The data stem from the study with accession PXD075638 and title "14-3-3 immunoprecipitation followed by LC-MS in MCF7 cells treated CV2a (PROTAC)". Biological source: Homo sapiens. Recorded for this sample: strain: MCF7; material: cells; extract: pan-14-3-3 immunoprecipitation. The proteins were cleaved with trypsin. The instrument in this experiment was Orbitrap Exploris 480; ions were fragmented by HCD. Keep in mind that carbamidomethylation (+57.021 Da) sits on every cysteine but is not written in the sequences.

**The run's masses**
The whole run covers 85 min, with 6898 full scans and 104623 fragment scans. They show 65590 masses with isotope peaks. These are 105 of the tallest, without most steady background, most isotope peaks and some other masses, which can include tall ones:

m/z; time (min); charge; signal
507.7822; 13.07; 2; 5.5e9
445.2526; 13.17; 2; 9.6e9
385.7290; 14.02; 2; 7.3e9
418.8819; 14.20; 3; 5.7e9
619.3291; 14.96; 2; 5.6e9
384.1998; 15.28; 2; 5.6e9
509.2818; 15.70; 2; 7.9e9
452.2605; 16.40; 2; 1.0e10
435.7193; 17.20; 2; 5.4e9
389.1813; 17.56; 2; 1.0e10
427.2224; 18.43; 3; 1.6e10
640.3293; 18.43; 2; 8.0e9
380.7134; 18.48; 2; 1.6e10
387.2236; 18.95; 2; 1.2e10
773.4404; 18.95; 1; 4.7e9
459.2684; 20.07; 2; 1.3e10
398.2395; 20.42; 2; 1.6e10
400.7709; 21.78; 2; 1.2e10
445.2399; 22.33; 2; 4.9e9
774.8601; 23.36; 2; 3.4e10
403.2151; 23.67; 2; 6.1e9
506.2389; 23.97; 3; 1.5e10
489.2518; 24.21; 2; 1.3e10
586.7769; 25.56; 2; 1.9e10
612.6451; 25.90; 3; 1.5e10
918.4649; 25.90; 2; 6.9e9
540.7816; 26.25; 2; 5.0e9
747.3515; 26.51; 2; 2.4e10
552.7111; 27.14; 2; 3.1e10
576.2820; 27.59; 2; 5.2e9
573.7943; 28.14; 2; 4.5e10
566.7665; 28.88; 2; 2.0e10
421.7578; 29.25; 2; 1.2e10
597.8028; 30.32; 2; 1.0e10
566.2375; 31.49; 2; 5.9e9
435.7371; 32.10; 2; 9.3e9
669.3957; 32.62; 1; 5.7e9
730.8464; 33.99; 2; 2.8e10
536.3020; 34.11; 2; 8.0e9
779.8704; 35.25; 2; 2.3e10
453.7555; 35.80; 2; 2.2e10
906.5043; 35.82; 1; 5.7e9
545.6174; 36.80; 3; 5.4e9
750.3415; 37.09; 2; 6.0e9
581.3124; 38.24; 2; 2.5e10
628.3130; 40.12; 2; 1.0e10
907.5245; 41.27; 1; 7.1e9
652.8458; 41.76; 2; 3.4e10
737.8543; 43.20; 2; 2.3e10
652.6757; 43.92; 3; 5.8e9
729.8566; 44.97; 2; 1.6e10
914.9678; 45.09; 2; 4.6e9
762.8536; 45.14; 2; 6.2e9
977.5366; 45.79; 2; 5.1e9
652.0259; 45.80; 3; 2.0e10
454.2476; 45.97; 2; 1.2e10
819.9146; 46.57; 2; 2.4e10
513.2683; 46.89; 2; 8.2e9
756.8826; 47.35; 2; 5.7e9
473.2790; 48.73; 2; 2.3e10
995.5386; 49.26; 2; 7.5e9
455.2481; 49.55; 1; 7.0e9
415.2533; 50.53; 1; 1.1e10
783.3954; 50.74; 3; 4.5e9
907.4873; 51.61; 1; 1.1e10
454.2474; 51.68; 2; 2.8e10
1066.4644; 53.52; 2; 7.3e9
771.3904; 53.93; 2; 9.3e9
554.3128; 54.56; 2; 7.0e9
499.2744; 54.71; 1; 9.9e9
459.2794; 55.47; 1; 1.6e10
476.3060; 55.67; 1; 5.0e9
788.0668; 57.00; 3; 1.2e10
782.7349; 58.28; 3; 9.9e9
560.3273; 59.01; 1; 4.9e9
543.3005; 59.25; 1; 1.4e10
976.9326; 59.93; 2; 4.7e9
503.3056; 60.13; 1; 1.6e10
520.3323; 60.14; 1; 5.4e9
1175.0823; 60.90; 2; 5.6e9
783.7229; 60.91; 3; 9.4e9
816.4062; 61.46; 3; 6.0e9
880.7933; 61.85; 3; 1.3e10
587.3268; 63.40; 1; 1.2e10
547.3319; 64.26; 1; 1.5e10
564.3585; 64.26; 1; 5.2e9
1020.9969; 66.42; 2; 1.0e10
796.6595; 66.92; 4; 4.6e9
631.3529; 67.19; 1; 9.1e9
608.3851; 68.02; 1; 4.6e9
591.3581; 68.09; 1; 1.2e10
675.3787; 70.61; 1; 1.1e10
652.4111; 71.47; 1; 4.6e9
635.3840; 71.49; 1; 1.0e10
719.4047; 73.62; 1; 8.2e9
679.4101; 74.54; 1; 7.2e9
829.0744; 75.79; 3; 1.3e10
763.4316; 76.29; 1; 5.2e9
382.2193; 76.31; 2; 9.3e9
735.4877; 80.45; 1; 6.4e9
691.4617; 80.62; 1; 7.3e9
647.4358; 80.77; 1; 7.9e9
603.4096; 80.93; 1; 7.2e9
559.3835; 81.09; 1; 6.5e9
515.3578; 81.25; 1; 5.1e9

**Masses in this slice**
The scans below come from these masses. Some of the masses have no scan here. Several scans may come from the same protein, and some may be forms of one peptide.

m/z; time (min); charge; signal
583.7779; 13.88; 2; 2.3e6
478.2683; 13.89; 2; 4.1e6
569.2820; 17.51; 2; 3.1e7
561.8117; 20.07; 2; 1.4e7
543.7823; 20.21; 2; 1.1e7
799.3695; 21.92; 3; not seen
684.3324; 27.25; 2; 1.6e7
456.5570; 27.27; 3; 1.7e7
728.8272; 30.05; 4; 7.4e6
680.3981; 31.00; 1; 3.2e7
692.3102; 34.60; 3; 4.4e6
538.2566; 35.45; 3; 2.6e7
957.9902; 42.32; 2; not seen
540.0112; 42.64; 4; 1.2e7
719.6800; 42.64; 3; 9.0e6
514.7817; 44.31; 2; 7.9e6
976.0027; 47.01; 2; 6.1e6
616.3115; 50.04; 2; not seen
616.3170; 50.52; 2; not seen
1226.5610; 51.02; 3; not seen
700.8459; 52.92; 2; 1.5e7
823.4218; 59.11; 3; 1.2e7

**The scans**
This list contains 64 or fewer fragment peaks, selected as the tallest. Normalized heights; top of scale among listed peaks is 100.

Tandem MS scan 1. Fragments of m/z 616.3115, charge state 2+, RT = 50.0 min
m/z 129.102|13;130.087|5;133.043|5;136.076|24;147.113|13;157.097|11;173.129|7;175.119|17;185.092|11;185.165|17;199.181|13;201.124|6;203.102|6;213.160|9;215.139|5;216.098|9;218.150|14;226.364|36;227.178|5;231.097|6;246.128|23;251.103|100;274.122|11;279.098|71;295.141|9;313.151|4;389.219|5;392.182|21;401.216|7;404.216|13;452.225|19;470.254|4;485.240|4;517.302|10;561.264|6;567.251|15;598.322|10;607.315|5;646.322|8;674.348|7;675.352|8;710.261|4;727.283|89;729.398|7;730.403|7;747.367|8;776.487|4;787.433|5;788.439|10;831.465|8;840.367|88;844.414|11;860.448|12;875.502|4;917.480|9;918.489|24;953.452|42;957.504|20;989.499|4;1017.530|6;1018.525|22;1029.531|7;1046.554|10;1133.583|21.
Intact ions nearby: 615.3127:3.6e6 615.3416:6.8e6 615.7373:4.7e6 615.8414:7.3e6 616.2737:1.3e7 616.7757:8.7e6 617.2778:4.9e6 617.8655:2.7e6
Putative IDs:
#1 CLLDSLQPER as its M+1 isotope (70%)
Source protein: Protein Shroom2 (SHROOM2, Q13796), if the peptide is right
Assigned peaks: a1+ = 133.04, y1+ = 175.12, a2+ = 246.13, b2+ = 274.12, y3+ = 401.22, y8-H2O++ = 470.25, y6+ = 729.40, y6+ 13C = 730.40, y7+ = 844.41, y8+ = 957.50

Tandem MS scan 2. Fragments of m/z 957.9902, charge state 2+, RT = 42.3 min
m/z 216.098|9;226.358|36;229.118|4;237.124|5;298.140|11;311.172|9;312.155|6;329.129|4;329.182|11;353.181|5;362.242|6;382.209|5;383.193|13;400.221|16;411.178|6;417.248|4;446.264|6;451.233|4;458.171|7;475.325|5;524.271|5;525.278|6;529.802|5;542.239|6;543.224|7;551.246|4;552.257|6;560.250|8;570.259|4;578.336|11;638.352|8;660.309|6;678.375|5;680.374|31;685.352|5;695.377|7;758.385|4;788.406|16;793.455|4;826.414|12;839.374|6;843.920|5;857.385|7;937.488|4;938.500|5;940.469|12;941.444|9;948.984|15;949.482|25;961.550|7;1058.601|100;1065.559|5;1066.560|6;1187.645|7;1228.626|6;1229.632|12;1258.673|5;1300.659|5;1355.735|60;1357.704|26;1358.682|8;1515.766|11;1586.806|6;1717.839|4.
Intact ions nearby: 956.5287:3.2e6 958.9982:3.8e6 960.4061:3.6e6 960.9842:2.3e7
Putative IDs:
#1 QSLACPAEPPALPHGLEK (99%)
Source protein: Protein Shroom2 (SHROOM2, Q13796)
Assigned peaks: b2+ = 216.10, int PAE = 298.14, b3-H2O+ = 311.17, b3-NH3+ = 312.16, int ACP = 329.13, b3+ = 329.18, b4-H2O+ = 382.21, b4-NH3+ = 383.19, b4+ = 400.22, y4+ = 446.26, int CPAE = 458.17, y10++ = 529.80, b5-H2O+ = 542.24, b5-NH3+ = 543.22, b5+ = 560.25, y13++ = 678.38, y6+ = 680.37, y14++ = 758.39, y7+ = 793.46, b8-H2O+ = 839.37, b8+ = 857.39, prec-H2O++ = 948.98, prec-NH3++ = 949.48, y9+ = 961.55, y10+ = 1058.60, y11+ = 1187.65, y12+ = 1258.67, y13+ = 1355.74, y14+ = 1515.77, y15+ = 1586.81

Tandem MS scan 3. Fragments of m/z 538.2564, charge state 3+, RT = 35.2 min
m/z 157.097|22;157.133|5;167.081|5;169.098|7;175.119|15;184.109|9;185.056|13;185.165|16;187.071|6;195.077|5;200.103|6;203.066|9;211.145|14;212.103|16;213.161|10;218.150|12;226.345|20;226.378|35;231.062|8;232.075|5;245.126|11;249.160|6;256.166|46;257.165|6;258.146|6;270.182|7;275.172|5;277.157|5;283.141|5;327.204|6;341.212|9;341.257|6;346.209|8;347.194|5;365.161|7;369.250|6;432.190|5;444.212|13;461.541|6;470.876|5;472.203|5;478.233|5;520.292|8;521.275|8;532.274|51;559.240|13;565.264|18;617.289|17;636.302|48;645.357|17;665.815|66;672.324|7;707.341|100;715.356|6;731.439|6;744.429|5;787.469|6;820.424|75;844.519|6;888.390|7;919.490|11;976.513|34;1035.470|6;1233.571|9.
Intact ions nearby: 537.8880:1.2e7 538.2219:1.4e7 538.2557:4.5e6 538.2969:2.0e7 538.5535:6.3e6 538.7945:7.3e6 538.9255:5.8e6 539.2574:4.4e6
Putative IDs:
#1 APNPPTFSELSHCR (99%)
Source protein: Protein Shroom2 (SHROOM2, Q13796)
Assigned peaks: b2+ = 169.10, y1+ = 175.12, b3+ = 283.14, y11+++ = 444.21, y3+ = 472.20, y4+ = 559.24, y10++ = 617.29, y11++ = 665.82, y5+ = 672.32, y7+ = 888.39, y8+ = 1035.47, y10+ = 1233.57
Probably mixed in: VGVLAASMEAK, charge 2, m/z 538.30; its peaks: b2+ = 157.10, y2+ = 218.15, b3+ = 256.17, y3+ = 347.19, b4+ = 369.25, y4+ = 478.23, y5+ = 565.26, y6+ = 636.30, y7+ = 707.34, y8+ = 820.42, y9+ = 919.49, y10+ = 976.51

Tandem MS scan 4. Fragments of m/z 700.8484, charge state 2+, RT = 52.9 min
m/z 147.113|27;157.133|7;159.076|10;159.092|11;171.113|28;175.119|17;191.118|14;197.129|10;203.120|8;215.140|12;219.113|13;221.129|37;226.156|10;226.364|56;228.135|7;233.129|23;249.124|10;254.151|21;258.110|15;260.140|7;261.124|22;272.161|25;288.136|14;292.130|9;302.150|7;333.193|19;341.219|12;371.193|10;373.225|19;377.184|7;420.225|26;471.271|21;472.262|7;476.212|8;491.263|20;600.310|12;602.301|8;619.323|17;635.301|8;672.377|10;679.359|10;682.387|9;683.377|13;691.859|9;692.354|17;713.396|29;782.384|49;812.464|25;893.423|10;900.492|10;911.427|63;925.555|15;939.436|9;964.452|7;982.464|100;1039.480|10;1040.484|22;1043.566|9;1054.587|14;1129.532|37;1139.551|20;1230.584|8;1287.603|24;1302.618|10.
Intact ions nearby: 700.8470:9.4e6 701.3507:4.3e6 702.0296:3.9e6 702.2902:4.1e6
Putative IDs:
#1 LGTFAEYQASWK (99%)
Source protein: Protein Shroom2 (SHROOM2, Q13796)
Assigned peaks: y1+ = 147.11, int GT = 159.08, immonium W = 159.09, b2+ = 171.11, int FA-CO = 191.12, int FA = 219.11, int TF-CO = 221.13, int TF = 249.12, b3-H2O+ = 254.15, b3+ = 272.16, int YQ = 292.13, y2+ = 333.19, int GTFA = 377.18, y3+ = 420.23, y4+ = 491.26, y5+ = 619.32, y11-H2O++ = 635.30, y7-H2O+ = 893.42, y7+ = 911.43, b9-NH3+ = 964.45, y8+ = 982.46, y9+ = 1129.53, y10+ = 1230.58, y11+ = 1287.60

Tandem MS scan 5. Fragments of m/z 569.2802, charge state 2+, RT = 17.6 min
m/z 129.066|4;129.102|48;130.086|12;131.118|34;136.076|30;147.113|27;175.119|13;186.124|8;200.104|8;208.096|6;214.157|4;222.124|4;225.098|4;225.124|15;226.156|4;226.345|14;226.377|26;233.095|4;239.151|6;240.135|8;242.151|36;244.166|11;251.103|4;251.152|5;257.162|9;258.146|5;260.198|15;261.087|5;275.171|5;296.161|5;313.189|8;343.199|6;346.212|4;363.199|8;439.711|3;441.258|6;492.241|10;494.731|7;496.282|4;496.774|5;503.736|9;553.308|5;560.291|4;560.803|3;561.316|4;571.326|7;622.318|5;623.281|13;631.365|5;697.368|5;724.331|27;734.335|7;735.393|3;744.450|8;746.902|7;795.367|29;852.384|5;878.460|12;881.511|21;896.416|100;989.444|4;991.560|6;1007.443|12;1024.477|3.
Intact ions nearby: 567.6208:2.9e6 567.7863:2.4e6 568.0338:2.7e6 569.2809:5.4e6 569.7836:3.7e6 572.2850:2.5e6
Putative IDs:
#1 LQTATMETSR (99%)
Source protein: Protein Shroom2 (SHROOM2, Q13796)
Assigned peaks: y1+ = 175.12, a2+ = 214.16, b2-NH3+ = 225.12, b2+ = 242.15, b3+ = 343.20, y3+ = 363.20, y4+ = 492.24, y9-H2O++ = 503.74, y5+ = 623.28, y6+ = 724.33, y7+ = 795.37, y8+ = 896.42, y9-NH3+ = 1007.44, y9+ = 1024.48

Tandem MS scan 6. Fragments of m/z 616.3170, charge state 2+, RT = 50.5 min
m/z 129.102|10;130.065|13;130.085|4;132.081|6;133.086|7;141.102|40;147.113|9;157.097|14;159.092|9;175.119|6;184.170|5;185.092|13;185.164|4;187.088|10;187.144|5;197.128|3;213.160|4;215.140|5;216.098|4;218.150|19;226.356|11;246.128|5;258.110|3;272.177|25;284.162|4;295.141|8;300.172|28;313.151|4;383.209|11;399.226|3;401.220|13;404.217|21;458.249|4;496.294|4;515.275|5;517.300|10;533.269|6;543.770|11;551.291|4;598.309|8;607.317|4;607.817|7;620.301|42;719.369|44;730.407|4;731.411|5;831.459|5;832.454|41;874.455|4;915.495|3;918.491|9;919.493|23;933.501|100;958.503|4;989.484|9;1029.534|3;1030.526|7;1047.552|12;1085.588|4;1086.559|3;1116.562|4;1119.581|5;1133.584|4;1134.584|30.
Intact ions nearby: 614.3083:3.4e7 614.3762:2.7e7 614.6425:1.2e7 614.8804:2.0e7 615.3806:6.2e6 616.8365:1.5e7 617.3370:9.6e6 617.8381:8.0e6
Putative IDs: no confident match

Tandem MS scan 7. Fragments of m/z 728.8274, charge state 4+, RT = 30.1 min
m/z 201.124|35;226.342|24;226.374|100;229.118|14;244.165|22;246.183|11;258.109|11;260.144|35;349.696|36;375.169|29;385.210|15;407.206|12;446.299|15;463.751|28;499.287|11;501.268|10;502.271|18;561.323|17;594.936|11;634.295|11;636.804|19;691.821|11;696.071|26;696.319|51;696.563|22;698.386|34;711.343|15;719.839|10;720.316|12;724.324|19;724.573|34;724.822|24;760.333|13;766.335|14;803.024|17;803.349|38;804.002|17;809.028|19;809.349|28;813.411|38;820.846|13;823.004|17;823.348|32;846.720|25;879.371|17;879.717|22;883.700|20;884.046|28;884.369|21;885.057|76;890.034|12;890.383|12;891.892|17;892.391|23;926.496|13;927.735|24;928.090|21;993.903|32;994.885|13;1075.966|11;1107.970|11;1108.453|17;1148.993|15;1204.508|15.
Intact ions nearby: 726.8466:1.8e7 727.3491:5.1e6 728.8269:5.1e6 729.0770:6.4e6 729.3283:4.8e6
Putative IDs:
#1 MKDLQEQQEHEEDSGSDLDHDLSVK (99%)
Source protein: Protein Shroom2 (SHROOM2, Q13796)
Assigned peaks: int LS = 201.12, int DL = 229.12, y2+ = 246.18, int QE = 258.11, b2+ = 260.14, y6++ = 349.70, b3+ = 375.17, y7++ = 407.21, y4+ = 446.30, y8++ = 463.75, y5+ = 561.32, y16+++ = 594.94, b10++ = 634.30, y12++ = 636.80, y24++++ = 696.07, y24++++ 13C = 696.32, y6+ = 698.39, prec-H2O++++ = 724.32, prec-NH3++++ = 724.57, prec-NH3++++ 13C = 724.82, y20+++ = 766.34, y21+++ = 809.03, y7+ = 813.41, b13++ = 820.85, b21+++ = 823.00, y22+++ = 846.72, b15-NH3++ = 884.37, y23+++ = 885.06, y16++ = 891.89, y16++ 13C = 892.39, y8+ = 926.50, b17++ = 993.90, y19-NH3++ = 1075.97, b19++ = 1107.97, y20++ = 1148.99, y21-NH3++ = 1204.51

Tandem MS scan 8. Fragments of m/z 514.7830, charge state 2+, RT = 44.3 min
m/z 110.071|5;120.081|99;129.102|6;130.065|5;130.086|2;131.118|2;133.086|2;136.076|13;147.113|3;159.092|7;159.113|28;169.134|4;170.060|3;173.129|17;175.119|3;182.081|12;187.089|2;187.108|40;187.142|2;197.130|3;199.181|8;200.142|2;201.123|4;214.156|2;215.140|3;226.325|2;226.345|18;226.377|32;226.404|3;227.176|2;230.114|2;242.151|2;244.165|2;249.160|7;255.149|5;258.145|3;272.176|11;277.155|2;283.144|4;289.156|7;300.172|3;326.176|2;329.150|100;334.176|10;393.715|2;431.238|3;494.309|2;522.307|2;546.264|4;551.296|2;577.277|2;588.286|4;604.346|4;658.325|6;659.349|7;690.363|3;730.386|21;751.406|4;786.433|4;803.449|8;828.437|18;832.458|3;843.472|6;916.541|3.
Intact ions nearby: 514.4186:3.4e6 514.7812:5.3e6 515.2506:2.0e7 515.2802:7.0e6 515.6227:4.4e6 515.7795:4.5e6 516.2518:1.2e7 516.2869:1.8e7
Putative IDs:
#1 TVGLWEAPR (60%)
Source protein: Protein Shroom2 (SHROOM2, Q13796), if the peptide is right
Assigned peaks: immonium W = 159.09, a2+ = 173.13, y1+ = 175.12, b2+ = 201.12, b3+ = 258.15, y5+ = 658.33, y7+ = 828.44

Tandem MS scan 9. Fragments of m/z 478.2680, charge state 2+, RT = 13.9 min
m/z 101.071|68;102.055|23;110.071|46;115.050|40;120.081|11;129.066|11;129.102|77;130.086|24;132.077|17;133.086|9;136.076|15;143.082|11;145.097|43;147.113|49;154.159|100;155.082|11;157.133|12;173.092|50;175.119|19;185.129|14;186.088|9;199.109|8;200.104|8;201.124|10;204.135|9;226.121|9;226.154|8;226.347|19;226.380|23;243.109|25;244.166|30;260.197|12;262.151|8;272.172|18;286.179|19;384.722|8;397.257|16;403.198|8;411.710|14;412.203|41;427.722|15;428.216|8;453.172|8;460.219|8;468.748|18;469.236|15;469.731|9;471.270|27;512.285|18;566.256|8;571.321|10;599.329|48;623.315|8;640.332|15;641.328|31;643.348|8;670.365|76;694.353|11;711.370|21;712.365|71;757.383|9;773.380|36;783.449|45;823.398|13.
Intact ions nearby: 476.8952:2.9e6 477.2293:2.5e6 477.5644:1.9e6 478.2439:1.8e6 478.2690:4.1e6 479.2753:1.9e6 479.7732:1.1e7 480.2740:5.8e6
Putative IDs:
#1 TALAQAQPR (99%)
Source protein: Protein Shroom2 (SHROOM2, Q13796)
Assigned peaks: immonium Q = 101.07, a2+ = 145.10, b2-H2O+ = 155.08, b2+ = 173.09, y1+ = 175.12, y2+ = 272.17, b3+ = 286.18, y4+ = 471.27, y5+ = 599.33, y6+ = 670.37, y7+ = 783.45

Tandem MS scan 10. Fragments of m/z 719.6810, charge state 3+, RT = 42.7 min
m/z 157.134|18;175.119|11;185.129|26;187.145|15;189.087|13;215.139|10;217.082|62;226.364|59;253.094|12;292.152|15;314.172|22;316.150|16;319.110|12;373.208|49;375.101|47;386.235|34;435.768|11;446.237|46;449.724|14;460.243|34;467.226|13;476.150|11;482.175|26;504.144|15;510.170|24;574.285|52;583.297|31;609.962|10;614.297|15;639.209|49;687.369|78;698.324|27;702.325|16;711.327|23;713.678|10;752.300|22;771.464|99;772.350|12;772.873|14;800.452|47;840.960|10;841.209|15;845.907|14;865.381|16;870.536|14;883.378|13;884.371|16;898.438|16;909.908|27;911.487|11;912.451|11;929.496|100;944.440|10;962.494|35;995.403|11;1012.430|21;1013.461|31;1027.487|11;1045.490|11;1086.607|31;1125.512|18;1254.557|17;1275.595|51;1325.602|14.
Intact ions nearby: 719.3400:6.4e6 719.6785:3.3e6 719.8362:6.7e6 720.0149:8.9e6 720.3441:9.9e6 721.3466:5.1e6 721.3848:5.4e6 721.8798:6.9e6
Putative IDs:
#1 TLDHFSSLGSVDSLDHPSSR (99%)
Source protein: Protein Shroom2 (SHROOM2, Q13796)
Assigned peaks: y1+ = 175.12, a2+ = 187.15, b2+ = 215.14, y5++ = 292.15, y4+ = 446.24, y8++ = 449.72, b4+ = 467.23, y5+ = 583.30, y17+++ = 609.96, b5+ = 614.30, y6+ = 698.32, prec-H2O+++ = 713.68, y16++ = 845.91, y8+ = 898.44, y9+ = 1013.46, b10-H2O+ = 1027.49, b10+ = 1045.49

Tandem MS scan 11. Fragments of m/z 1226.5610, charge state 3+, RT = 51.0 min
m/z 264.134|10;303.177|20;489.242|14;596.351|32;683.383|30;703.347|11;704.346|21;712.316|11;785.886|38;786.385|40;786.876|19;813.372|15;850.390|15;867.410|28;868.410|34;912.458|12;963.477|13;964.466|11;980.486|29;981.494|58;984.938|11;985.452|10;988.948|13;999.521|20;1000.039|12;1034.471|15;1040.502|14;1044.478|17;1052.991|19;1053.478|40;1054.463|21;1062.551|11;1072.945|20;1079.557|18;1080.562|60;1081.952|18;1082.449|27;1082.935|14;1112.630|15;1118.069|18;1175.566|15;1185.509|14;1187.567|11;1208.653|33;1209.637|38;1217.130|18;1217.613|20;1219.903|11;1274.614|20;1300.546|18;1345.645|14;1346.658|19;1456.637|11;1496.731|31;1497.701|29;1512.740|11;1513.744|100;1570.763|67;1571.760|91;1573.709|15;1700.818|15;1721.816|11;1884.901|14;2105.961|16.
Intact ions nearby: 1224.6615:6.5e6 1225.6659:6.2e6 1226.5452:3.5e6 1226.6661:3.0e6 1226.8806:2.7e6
Putative IDs:
#1 HPPLYSDHSPLCADSLGQ(+0.98)EPGAASFQNDSPPQVR as its M+2 isotope (85%)
#2 HPPLYSDHSPLCADSLGQEPGAASFQNDSPPQVR as its M+3 isotope (5%)
Source protein: Protein Shroom2 (SHROOM2, Q13796)
Assigned peaks, taking the likeliest candidate: y5+ = 596.35, y6+ = 683.38, y15++ = 785.89, y15++ 13C = 786.39, y16++ = 850.39, y8+ = 912.46, b18++ = 988.95, b9+ = 1034.47, y9+ = 1040.50, b19-H2O++ = 1044.48, b19++ = 1053.48, y10+ = 1187.57, prec-H2O+++ = 1219.90, y11+ = 1274.61, y12+ = 1345.65, y12+ 13C = 1346.66, y15+ = 1570.76, y15+ 13C = 1571.76, b19+ = 2105.96

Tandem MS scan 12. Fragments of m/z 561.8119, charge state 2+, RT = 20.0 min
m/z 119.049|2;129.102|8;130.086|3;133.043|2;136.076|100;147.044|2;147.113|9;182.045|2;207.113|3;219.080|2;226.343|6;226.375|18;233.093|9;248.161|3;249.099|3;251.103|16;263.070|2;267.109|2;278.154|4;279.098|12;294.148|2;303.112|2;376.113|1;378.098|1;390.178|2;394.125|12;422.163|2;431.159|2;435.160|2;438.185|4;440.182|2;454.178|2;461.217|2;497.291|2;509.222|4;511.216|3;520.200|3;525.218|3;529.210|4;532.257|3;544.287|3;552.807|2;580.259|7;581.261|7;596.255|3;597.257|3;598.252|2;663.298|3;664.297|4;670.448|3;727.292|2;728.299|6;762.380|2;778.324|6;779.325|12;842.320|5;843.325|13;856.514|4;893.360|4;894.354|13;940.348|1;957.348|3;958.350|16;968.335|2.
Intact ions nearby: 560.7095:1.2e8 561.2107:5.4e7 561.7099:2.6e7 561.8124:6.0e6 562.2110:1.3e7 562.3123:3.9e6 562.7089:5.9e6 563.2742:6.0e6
Putative IDs:
#1 EHGEPLVITK (90%)
Source protein: Protein Shroom2 (SHROOM2, Q13796)
Assigned peaks: y1-H2O+ = 129.10, y1-NH3+ = 130.09, y1+ = 147.11, y2+ = 248.16, b2-H2O+ = 249.10, b2+ = 267.11, b4-H2O+ = 435.16, y9++ = 497.29, prec-H2O++ = 552.81, y6+ = 670.45, b7+ = 762.38, y8+ = 856.51
Probably mixed in: YDDM(+15.99)AACMK, charge 2, m/z 560.71; its peaks: y2+ = 278.15, b2+ = 279.10, b3+ = 394.13, y3+ = 438.19, y4+ = 509.22, y5+ = 580.26, y6+ = 727.29, y7+ = 842.32, y8+ = 957.35

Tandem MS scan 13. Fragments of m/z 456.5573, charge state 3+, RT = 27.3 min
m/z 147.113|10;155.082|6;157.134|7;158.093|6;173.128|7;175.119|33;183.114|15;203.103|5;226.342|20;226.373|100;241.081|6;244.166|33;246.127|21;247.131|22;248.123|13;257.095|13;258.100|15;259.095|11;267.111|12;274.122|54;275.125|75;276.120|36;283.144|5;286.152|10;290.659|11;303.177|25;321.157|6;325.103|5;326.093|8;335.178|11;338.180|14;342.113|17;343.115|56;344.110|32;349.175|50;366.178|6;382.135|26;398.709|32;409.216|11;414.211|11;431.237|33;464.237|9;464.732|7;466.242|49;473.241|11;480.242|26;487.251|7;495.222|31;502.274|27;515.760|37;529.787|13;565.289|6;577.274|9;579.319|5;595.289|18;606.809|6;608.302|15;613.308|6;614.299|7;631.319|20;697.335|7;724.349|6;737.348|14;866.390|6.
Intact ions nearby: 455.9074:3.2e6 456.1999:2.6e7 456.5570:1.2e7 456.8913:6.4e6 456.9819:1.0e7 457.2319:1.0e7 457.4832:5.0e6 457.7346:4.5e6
Putative IDs:
#1 DEHLLEEAQQR (99%)
Source protein: Protein Shroom2 (SHROOM2, Q13796)
Assigned peaks: y1-NH3+ = 158.09, y1+ = 175.12, y2-NH3+ = 286.15, y2+ = 303.18, b3+ = 382.14, y3-NH3+ = 414.21, y3+ = 431.24, b4+ = 495.22, y4+ = 502.27, b5+ = 608.30, y5-H2O+ = 613.31, y5+ = 631.32, b6+ = 737.35, b7+ = 866.39

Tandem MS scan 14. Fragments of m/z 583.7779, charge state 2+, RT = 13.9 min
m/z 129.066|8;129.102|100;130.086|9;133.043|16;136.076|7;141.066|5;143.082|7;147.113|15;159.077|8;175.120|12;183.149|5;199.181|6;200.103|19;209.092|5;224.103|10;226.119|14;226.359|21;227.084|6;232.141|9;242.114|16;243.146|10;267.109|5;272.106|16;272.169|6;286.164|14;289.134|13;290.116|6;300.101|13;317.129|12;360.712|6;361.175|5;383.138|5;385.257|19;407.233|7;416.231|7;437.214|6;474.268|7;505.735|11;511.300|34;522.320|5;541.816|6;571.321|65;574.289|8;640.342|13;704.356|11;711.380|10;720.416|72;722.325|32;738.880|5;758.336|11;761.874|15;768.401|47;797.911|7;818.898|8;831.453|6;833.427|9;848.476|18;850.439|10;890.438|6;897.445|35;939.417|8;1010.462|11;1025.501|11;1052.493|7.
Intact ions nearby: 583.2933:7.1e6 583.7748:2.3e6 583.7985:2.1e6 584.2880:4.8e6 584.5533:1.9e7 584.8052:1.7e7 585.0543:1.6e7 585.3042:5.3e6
Putative IDs:
#1 GVCKPSEFDK (99%)
Source protein: Protein Shroom2 (SHROOM2, Q13796)
Assigned peaks: a2+ = 129.10, y1-NH3+ = 130.09, immonium C(cam) = 133.04, y1+ = 147.11, a3+ = 289.13, b3+ = 317.13, y8++ = 505.74, y6+ = 722.33, b7+ = 758.34, y7+ = 850.44, y8+ = 1010.46
Probably mixed in: AAGAEGAEPAAPR, charge 2, m/z 584.29; its peaks: b2+ = 143.08, y1+ = 175.12, b3+ = 200.10, y2+ = 272.17, y5+ = 511.30, y6+ = 640.34, y7+ = 711.38, y8+ = 768.40, y9+ = 897.45, y11+ = 1025.50

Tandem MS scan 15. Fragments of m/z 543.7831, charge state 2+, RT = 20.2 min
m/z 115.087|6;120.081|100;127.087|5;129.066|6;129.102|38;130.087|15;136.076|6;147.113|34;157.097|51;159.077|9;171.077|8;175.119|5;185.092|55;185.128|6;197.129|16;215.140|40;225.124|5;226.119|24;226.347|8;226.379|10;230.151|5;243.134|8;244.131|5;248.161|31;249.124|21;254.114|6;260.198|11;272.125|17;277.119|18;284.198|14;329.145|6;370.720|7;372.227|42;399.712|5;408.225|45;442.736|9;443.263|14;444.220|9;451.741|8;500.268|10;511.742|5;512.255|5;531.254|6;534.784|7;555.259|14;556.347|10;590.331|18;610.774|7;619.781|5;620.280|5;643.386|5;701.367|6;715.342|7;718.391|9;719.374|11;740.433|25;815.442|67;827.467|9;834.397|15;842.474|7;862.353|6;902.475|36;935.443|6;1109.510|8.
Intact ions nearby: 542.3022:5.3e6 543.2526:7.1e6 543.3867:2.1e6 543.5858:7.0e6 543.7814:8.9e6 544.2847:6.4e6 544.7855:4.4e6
Putative IDs:
#1 SPSPQFAPQK (99%)
Source protein: Protein Shroom2 (SHROOM2, Q13796)
Assigned peaks: immonium F = 120.08, y1-H2O+ = 129.10, y1-NH3+ = 130.09, y1+ = 147.11, a2+ = 157.10, b2+ = 185.09, int PQ = 226.12, a3+ = 244.13, b3-H2O+ = 254.11, b3+ = 272.13, y3+ = 372.23, y7-NH3++ = 399.71, y7++ = 408.23, y8-H2O++ = 442.74, y4+ = 443.26, y8++ = 451.74, y9++ = 500.27, prec-H2O++ = 534.78, y5+ = 590.33, y6-NH3+ = 701.37, b7+ = 715.34, y6+ = 718.39, y7+ = 815.44, y8+ = 902.48

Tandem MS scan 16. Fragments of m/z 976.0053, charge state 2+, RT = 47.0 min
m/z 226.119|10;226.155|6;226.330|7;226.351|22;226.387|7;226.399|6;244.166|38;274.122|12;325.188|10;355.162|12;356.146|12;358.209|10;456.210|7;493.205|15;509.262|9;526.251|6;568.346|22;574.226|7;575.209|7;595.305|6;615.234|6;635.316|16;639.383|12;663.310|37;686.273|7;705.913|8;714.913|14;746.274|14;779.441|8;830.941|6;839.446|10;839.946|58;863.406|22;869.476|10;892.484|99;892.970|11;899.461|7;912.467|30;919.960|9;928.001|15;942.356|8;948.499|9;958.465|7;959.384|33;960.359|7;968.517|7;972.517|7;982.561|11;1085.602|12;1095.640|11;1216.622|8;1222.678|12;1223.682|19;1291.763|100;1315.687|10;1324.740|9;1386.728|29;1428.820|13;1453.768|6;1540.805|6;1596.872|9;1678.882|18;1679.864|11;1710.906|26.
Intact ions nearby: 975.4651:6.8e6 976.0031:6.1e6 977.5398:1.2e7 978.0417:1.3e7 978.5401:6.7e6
Putative IDs:
#1 ICPQETPLLHSLTQEGK (90%)
Source protein: Protein Shroom2 (SHROOM2, Q13796)
Assigned peaks: b2+ = 274.12, b10++ = 595.31, y15++ = 839.45, y8+ = 899.46, y11+ = 1222.68

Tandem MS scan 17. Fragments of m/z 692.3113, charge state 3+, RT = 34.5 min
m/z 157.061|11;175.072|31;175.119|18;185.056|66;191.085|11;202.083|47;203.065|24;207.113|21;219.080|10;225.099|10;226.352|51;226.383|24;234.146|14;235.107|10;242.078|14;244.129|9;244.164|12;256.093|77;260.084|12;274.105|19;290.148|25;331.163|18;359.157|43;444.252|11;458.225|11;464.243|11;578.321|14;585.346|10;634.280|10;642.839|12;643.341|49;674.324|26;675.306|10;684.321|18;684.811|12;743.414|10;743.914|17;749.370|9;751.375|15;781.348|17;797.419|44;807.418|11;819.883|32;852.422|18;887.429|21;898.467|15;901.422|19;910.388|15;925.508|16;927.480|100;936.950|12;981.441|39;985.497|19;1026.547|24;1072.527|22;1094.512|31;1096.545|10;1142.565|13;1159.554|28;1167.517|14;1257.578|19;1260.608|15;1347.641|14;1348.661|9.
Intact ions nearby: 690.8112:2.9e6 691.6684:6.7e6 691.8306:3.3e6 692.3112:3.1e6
Putative IDs:
#1 DSAYGSFSTSSSTPDHTLSK (99%)
Source protein: Protein Shroom2 (SHROOM2, Q13796)
Assigned peaks: a2+ = 175.07, b2-H2O+ = 185.06, b2+ = 203.07, y2+ = 234.15, b3-H2O+ = 256.09, b3+ = 274.11, y5+ = 585.35, y13++ = 674.32, y7+ = 797.42, y16++ = 819.88, y8+ = 898.47, y17++ = 901.42, y18++ = 936.95, y9+ = 985.50, y10+ = 1072.53, y11+ = 1159.55, y12+ = 1260.61, y13+ = 1347.64

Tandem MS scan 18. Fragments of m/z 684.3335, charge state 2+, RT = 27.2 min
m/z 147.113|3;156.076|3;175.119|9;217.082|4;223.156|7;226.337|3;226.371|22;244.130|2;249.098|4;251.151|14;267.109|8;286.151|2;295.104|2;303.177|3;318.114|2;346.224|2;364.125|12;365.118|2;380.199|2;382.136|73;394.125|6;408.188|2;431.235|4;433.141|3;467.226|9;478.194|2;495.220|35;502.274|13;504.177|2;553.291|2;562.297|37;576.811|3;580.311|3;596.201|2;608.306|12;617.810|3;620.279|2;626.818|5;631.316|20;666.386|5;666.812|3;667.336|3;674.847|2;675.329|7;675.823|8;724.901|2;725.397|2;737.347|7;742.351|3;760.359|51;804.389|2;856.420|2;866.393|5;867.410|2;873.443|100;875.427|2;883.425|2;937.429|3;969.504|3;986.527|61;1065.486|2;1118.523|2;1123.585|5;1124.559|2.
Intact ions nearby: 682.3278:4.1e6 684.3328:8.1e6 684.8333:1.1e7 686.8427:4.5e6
Same neutral mass as scan 13, in a different charge state and at about the same time. Recurring here: that scan's b5+, b6+, b7+, y1+, y2+, y3+, y4+ and y5+.
Putative IDs:
#1 DEHLLEEAQQR (99%)
Source protein: Protein Shroom2 (SHROOM2, Q13796)
Assigned peaks: y1+ = 175.12, a2+ = 217.08, int HL-CO = 223.16, int EH-H2O = 249.10, int HL = 251.15, int EH = 267.11, y2-NH3+ = 286.15, y2+ = 303.18, b3-H2O+ = 364.13, b3+ = 382.14, y3+ = 431.24, a4+ = 467.23, b4+ = 495.22, y4+ = 502.27, y9-H2O++ = 553.29, y9++ = 562.30, a5+ = 580.31, b5+ = 608.31, y10-H2O++ = 617.81, y10++ = 626.82, y5+ = 631.32, prec-H2O++ = 675.33, prec-NH3++ = 675.82, b6+ = 737.35, y6-H2O+ = 742.35, y6+ = 760.36, y7-NH3+ = 856.42, b7+ = 866.39, y7+ = 873.44, b8+ = 937.43, y8-NH3+ = 969.50, y8+ = 986.53, b9+ = 1065.49, y9+ = 1123.59

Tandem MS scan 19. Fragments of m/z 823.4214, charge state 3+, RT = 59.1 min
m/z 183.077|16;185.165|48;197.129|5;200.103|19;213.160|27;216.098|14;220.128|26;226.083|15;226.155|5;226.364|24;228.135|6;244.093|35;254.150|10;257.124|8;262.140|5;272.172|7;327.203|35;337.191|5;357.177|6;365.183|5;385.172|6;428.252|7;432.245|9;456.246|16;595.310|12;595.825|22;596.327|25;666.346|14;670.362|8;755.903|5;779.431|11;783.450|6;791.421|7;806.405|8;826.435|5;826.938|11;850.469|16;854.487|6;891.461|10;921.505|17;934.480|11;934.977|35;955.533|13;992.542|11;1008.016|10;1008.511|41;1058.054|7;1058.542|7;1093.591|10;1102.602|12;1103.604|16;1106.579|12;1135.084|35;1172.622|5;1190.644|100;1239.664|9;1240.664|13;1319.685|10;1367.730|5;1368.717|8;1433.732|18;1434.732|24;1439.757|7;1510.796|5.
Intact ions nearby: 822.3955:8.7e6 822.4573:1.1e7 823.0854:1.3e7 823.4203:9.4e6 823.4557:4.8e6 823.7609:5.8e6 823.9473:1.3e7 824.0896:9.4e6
Relative to scan 9, the neutral mass is about 1512.72 Da heavier. The peaks in common include scan 9's y2+, y6+ and y7+.
Putative IDs:
#1 AQGPVFSEAAAAQ(+0.98)HFTALAQAQPR (75%)
Source protein: Protein Shroom2 (SHROOM2, Q13796), if the peptide is right
Assigned peaks: b2-NH3+ = 183.08, b2+ = 200.10, b3+ = 257.12, y2+ = 272.17, y6+ = 670.36, y14++ = 755.90, y7+ = 783.45, y15++ = 791.42, y16++ = 826.94, y8+ = 854.49, y17++ = 891.46, y18++ = 934.98, y9+ = 955.53, y19++ = 1008.51, y20++ = 1058.05, y10+ = 1102.60, y10+ 13C = 1103.60, y21++ = 1106.58, y22++ = 1135.08, y11+ = 1239.66, y11+ 13C = 1240.66, y12+ = 1368.72, y13+ = 1439.76, y14+ = 1510.80

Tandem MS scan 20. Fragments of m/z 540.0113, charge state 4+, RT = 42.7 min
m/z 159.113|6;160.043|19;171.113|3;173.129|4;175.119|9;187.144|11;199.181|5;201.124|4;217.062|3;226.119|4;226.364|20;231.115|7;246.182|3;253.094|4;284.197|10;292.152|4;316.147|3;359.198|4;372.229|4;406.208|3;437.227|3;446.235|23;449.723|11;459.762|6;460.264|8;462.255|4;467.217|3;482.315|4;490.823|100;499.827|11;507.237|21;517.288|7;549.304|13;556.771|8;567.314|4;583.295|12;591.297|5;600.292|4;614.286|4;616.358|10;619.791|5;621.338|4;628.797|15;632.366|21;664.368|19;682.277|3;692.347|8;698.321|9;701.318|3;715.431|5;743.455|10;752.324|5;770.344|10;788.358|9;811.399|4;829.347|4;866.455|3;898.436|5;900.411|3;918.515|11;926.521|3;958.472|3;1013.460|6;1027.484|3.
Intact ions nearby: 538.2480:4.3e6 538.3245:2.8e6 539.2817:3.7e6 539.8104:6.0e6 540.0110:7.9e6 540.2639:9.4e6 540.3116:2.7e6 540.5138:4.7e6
Same neutral mass as scan 10, in a different charge state and at about the same time. The peaks in common include scan 10's y1+, y4+, y5+, y5++, y6+, y8+, y8++ and y9+.
Putative IDs:
#1 TLDHFSSLGSVDSLDHPSSR (99%)
Source protein: Protein Shroom2 (SHROOM2, Q13796)
Assigned peaks: y1+ = 175.12, a2+ = 187.14, y5++ = 292.15, y7++ = 406.21, y4+ = 446.24, y8++ = 449.72, b4+ = 467.22, y9++ = 507.24, y10++ = 556.77, y5+ = 583.30, y11++ = 600.29, b5+ = 614.29, y12-H2O++ = 619.79, y12++ = 628.80, y6+ = 698.32, b6+ = 701.32, b7-H2O+ = 770.34, b7+ = 788.36, y7+ = 811.40, y8+ = 898.44, b9+ = 958.47, y9+ = 1013.46, b10-H2O+ = 1027.48

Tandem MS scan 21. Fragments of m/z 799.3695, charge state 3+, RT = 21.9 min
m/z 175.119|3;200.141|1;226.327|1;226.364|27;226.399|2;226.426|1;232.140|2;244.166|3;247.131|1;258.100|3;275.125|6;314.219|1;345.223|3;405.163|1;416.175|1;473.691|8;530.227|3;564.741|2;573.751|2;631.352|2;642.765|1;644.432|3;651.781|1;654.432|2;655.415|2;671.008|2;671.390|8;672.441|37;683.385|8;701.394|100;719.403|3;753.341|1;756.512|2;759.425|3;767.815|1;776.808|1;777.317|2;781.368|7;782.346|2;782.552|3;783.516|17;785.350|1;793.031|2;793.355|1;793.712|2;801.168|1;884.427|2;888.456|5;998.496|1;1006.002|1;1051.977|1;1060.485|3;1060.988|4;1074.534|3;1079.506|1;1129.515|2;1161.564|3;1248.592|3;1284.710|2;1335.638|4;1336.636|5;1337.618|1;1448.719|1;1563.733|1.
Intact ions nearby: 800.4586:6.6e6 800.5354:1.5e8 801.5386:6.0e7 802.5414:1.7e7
Putative IDs:
#1 HHASSSSHDLSSSWEQTNLQR as its M+2 isotope (99%)
Source protein: Protein Shroom2 (SHROOM2, Q13796)
Assigned peaks: y1+ = 175.12, a2+ = 247.13, b2+ = 275.13, b8++ = 416.18, b9++ = 473.69, b10++ = 530.23, b11-H2O++ = 564.74, b11++ = 573.75, y5+ = 631.35, b13-H2O++ = 651.78, y6+ = 759.43, prec-NH3+++ = 793.03, y7+ = 888.46, y19-NH3++ = 1051.98, y19++ = 1060.49, y19++ 13C = 1060.99, y8+ = 1074.53, y9+ = 1161.56, y10+ = 1248.59, y11+ = 1335.64, y11+ 13C = 1336.64, y12+ = 1448.72, y13+ = 1563.73

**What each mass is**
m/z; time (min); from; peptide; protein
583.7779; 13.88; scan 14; GVCKPSEFDK; SHROOM2
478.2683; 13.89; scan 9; TALAQAQPR; SHROOM2
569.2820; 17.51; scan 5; LQTATMETSR; SHROOM2
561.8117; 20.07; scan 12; EHGEPLVITK; SHROOM2
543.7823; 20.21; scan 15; SPSPQFAPQK; SHROOM2
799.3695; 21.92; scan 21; HHASSSSHDLSSSWEQTNLQR as its M+2 isotope; SHROOM2
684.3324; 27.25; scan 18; DEHLLEEAQQR; SHROOM2
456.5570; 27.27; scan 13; DEHLLEEAQQR; SHROOM2
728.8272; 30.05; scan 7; MKDLQEQQEHEEDSGSDLDHDLSVK; SHROOM2
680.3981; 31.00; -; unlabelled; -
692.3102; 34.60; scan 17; DSAYGSFSTSSSTPDHTLSK; SHROOM2
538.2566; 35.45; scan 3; APNPPTFSELSHCR; SHROOM2
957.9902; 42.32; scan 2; QSLACPAEPPALPHGLEK; SHROOM2
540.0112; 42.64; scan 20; TLDHFSSLGSVDSLDHPSSR; SHROOM2
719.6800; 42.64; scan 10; TLDHFSSLGSVDSLDHPSSR; SHROOM2
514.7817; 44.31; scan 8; TVGLWEAPR (uncertain); SHROOM2, if the peptide is right
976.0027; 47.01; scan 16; ICPQETPLLHSLTQEGK; SHROOM2
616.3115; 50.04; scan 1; CLLDSLQPER as its M+1 isotope (uncertain); SHROOM2, if the peptide is right
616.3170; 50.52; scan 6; unlabelled; -
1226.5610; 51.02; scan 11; HPPLYSDHSPLCADSLGQ(+0.98)EPGAASFQNDSPPQVR as its M+2 isotope; SHROOM2
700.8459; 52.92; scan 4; LGTFAEYQASWK; SHROOM2
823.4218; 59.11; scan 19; AQGPVFSEAAAAQ(+0.98)HFTALAQAQPR (uncertain); SHROOM2, if the peptide is right

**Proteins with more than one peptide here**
- Scans 2, 3, 4, 5, 7, 9, 10, 11, 12, 13, 14, 15, 16, 17, 18, 20 and 21: 15 peptides of Protein Shroom2 (SHROOM2, Q13796). These scans cover residues 46-55, 147-187, 207-226, 350-358, 428-461, 579-595, 870-881, 986-999, 1161-1180, 1227-1244, 1354-1364, 1412-1436 and 1478-1487 of its 1616 residues. Scans 1, 8 and 19 may belong here too.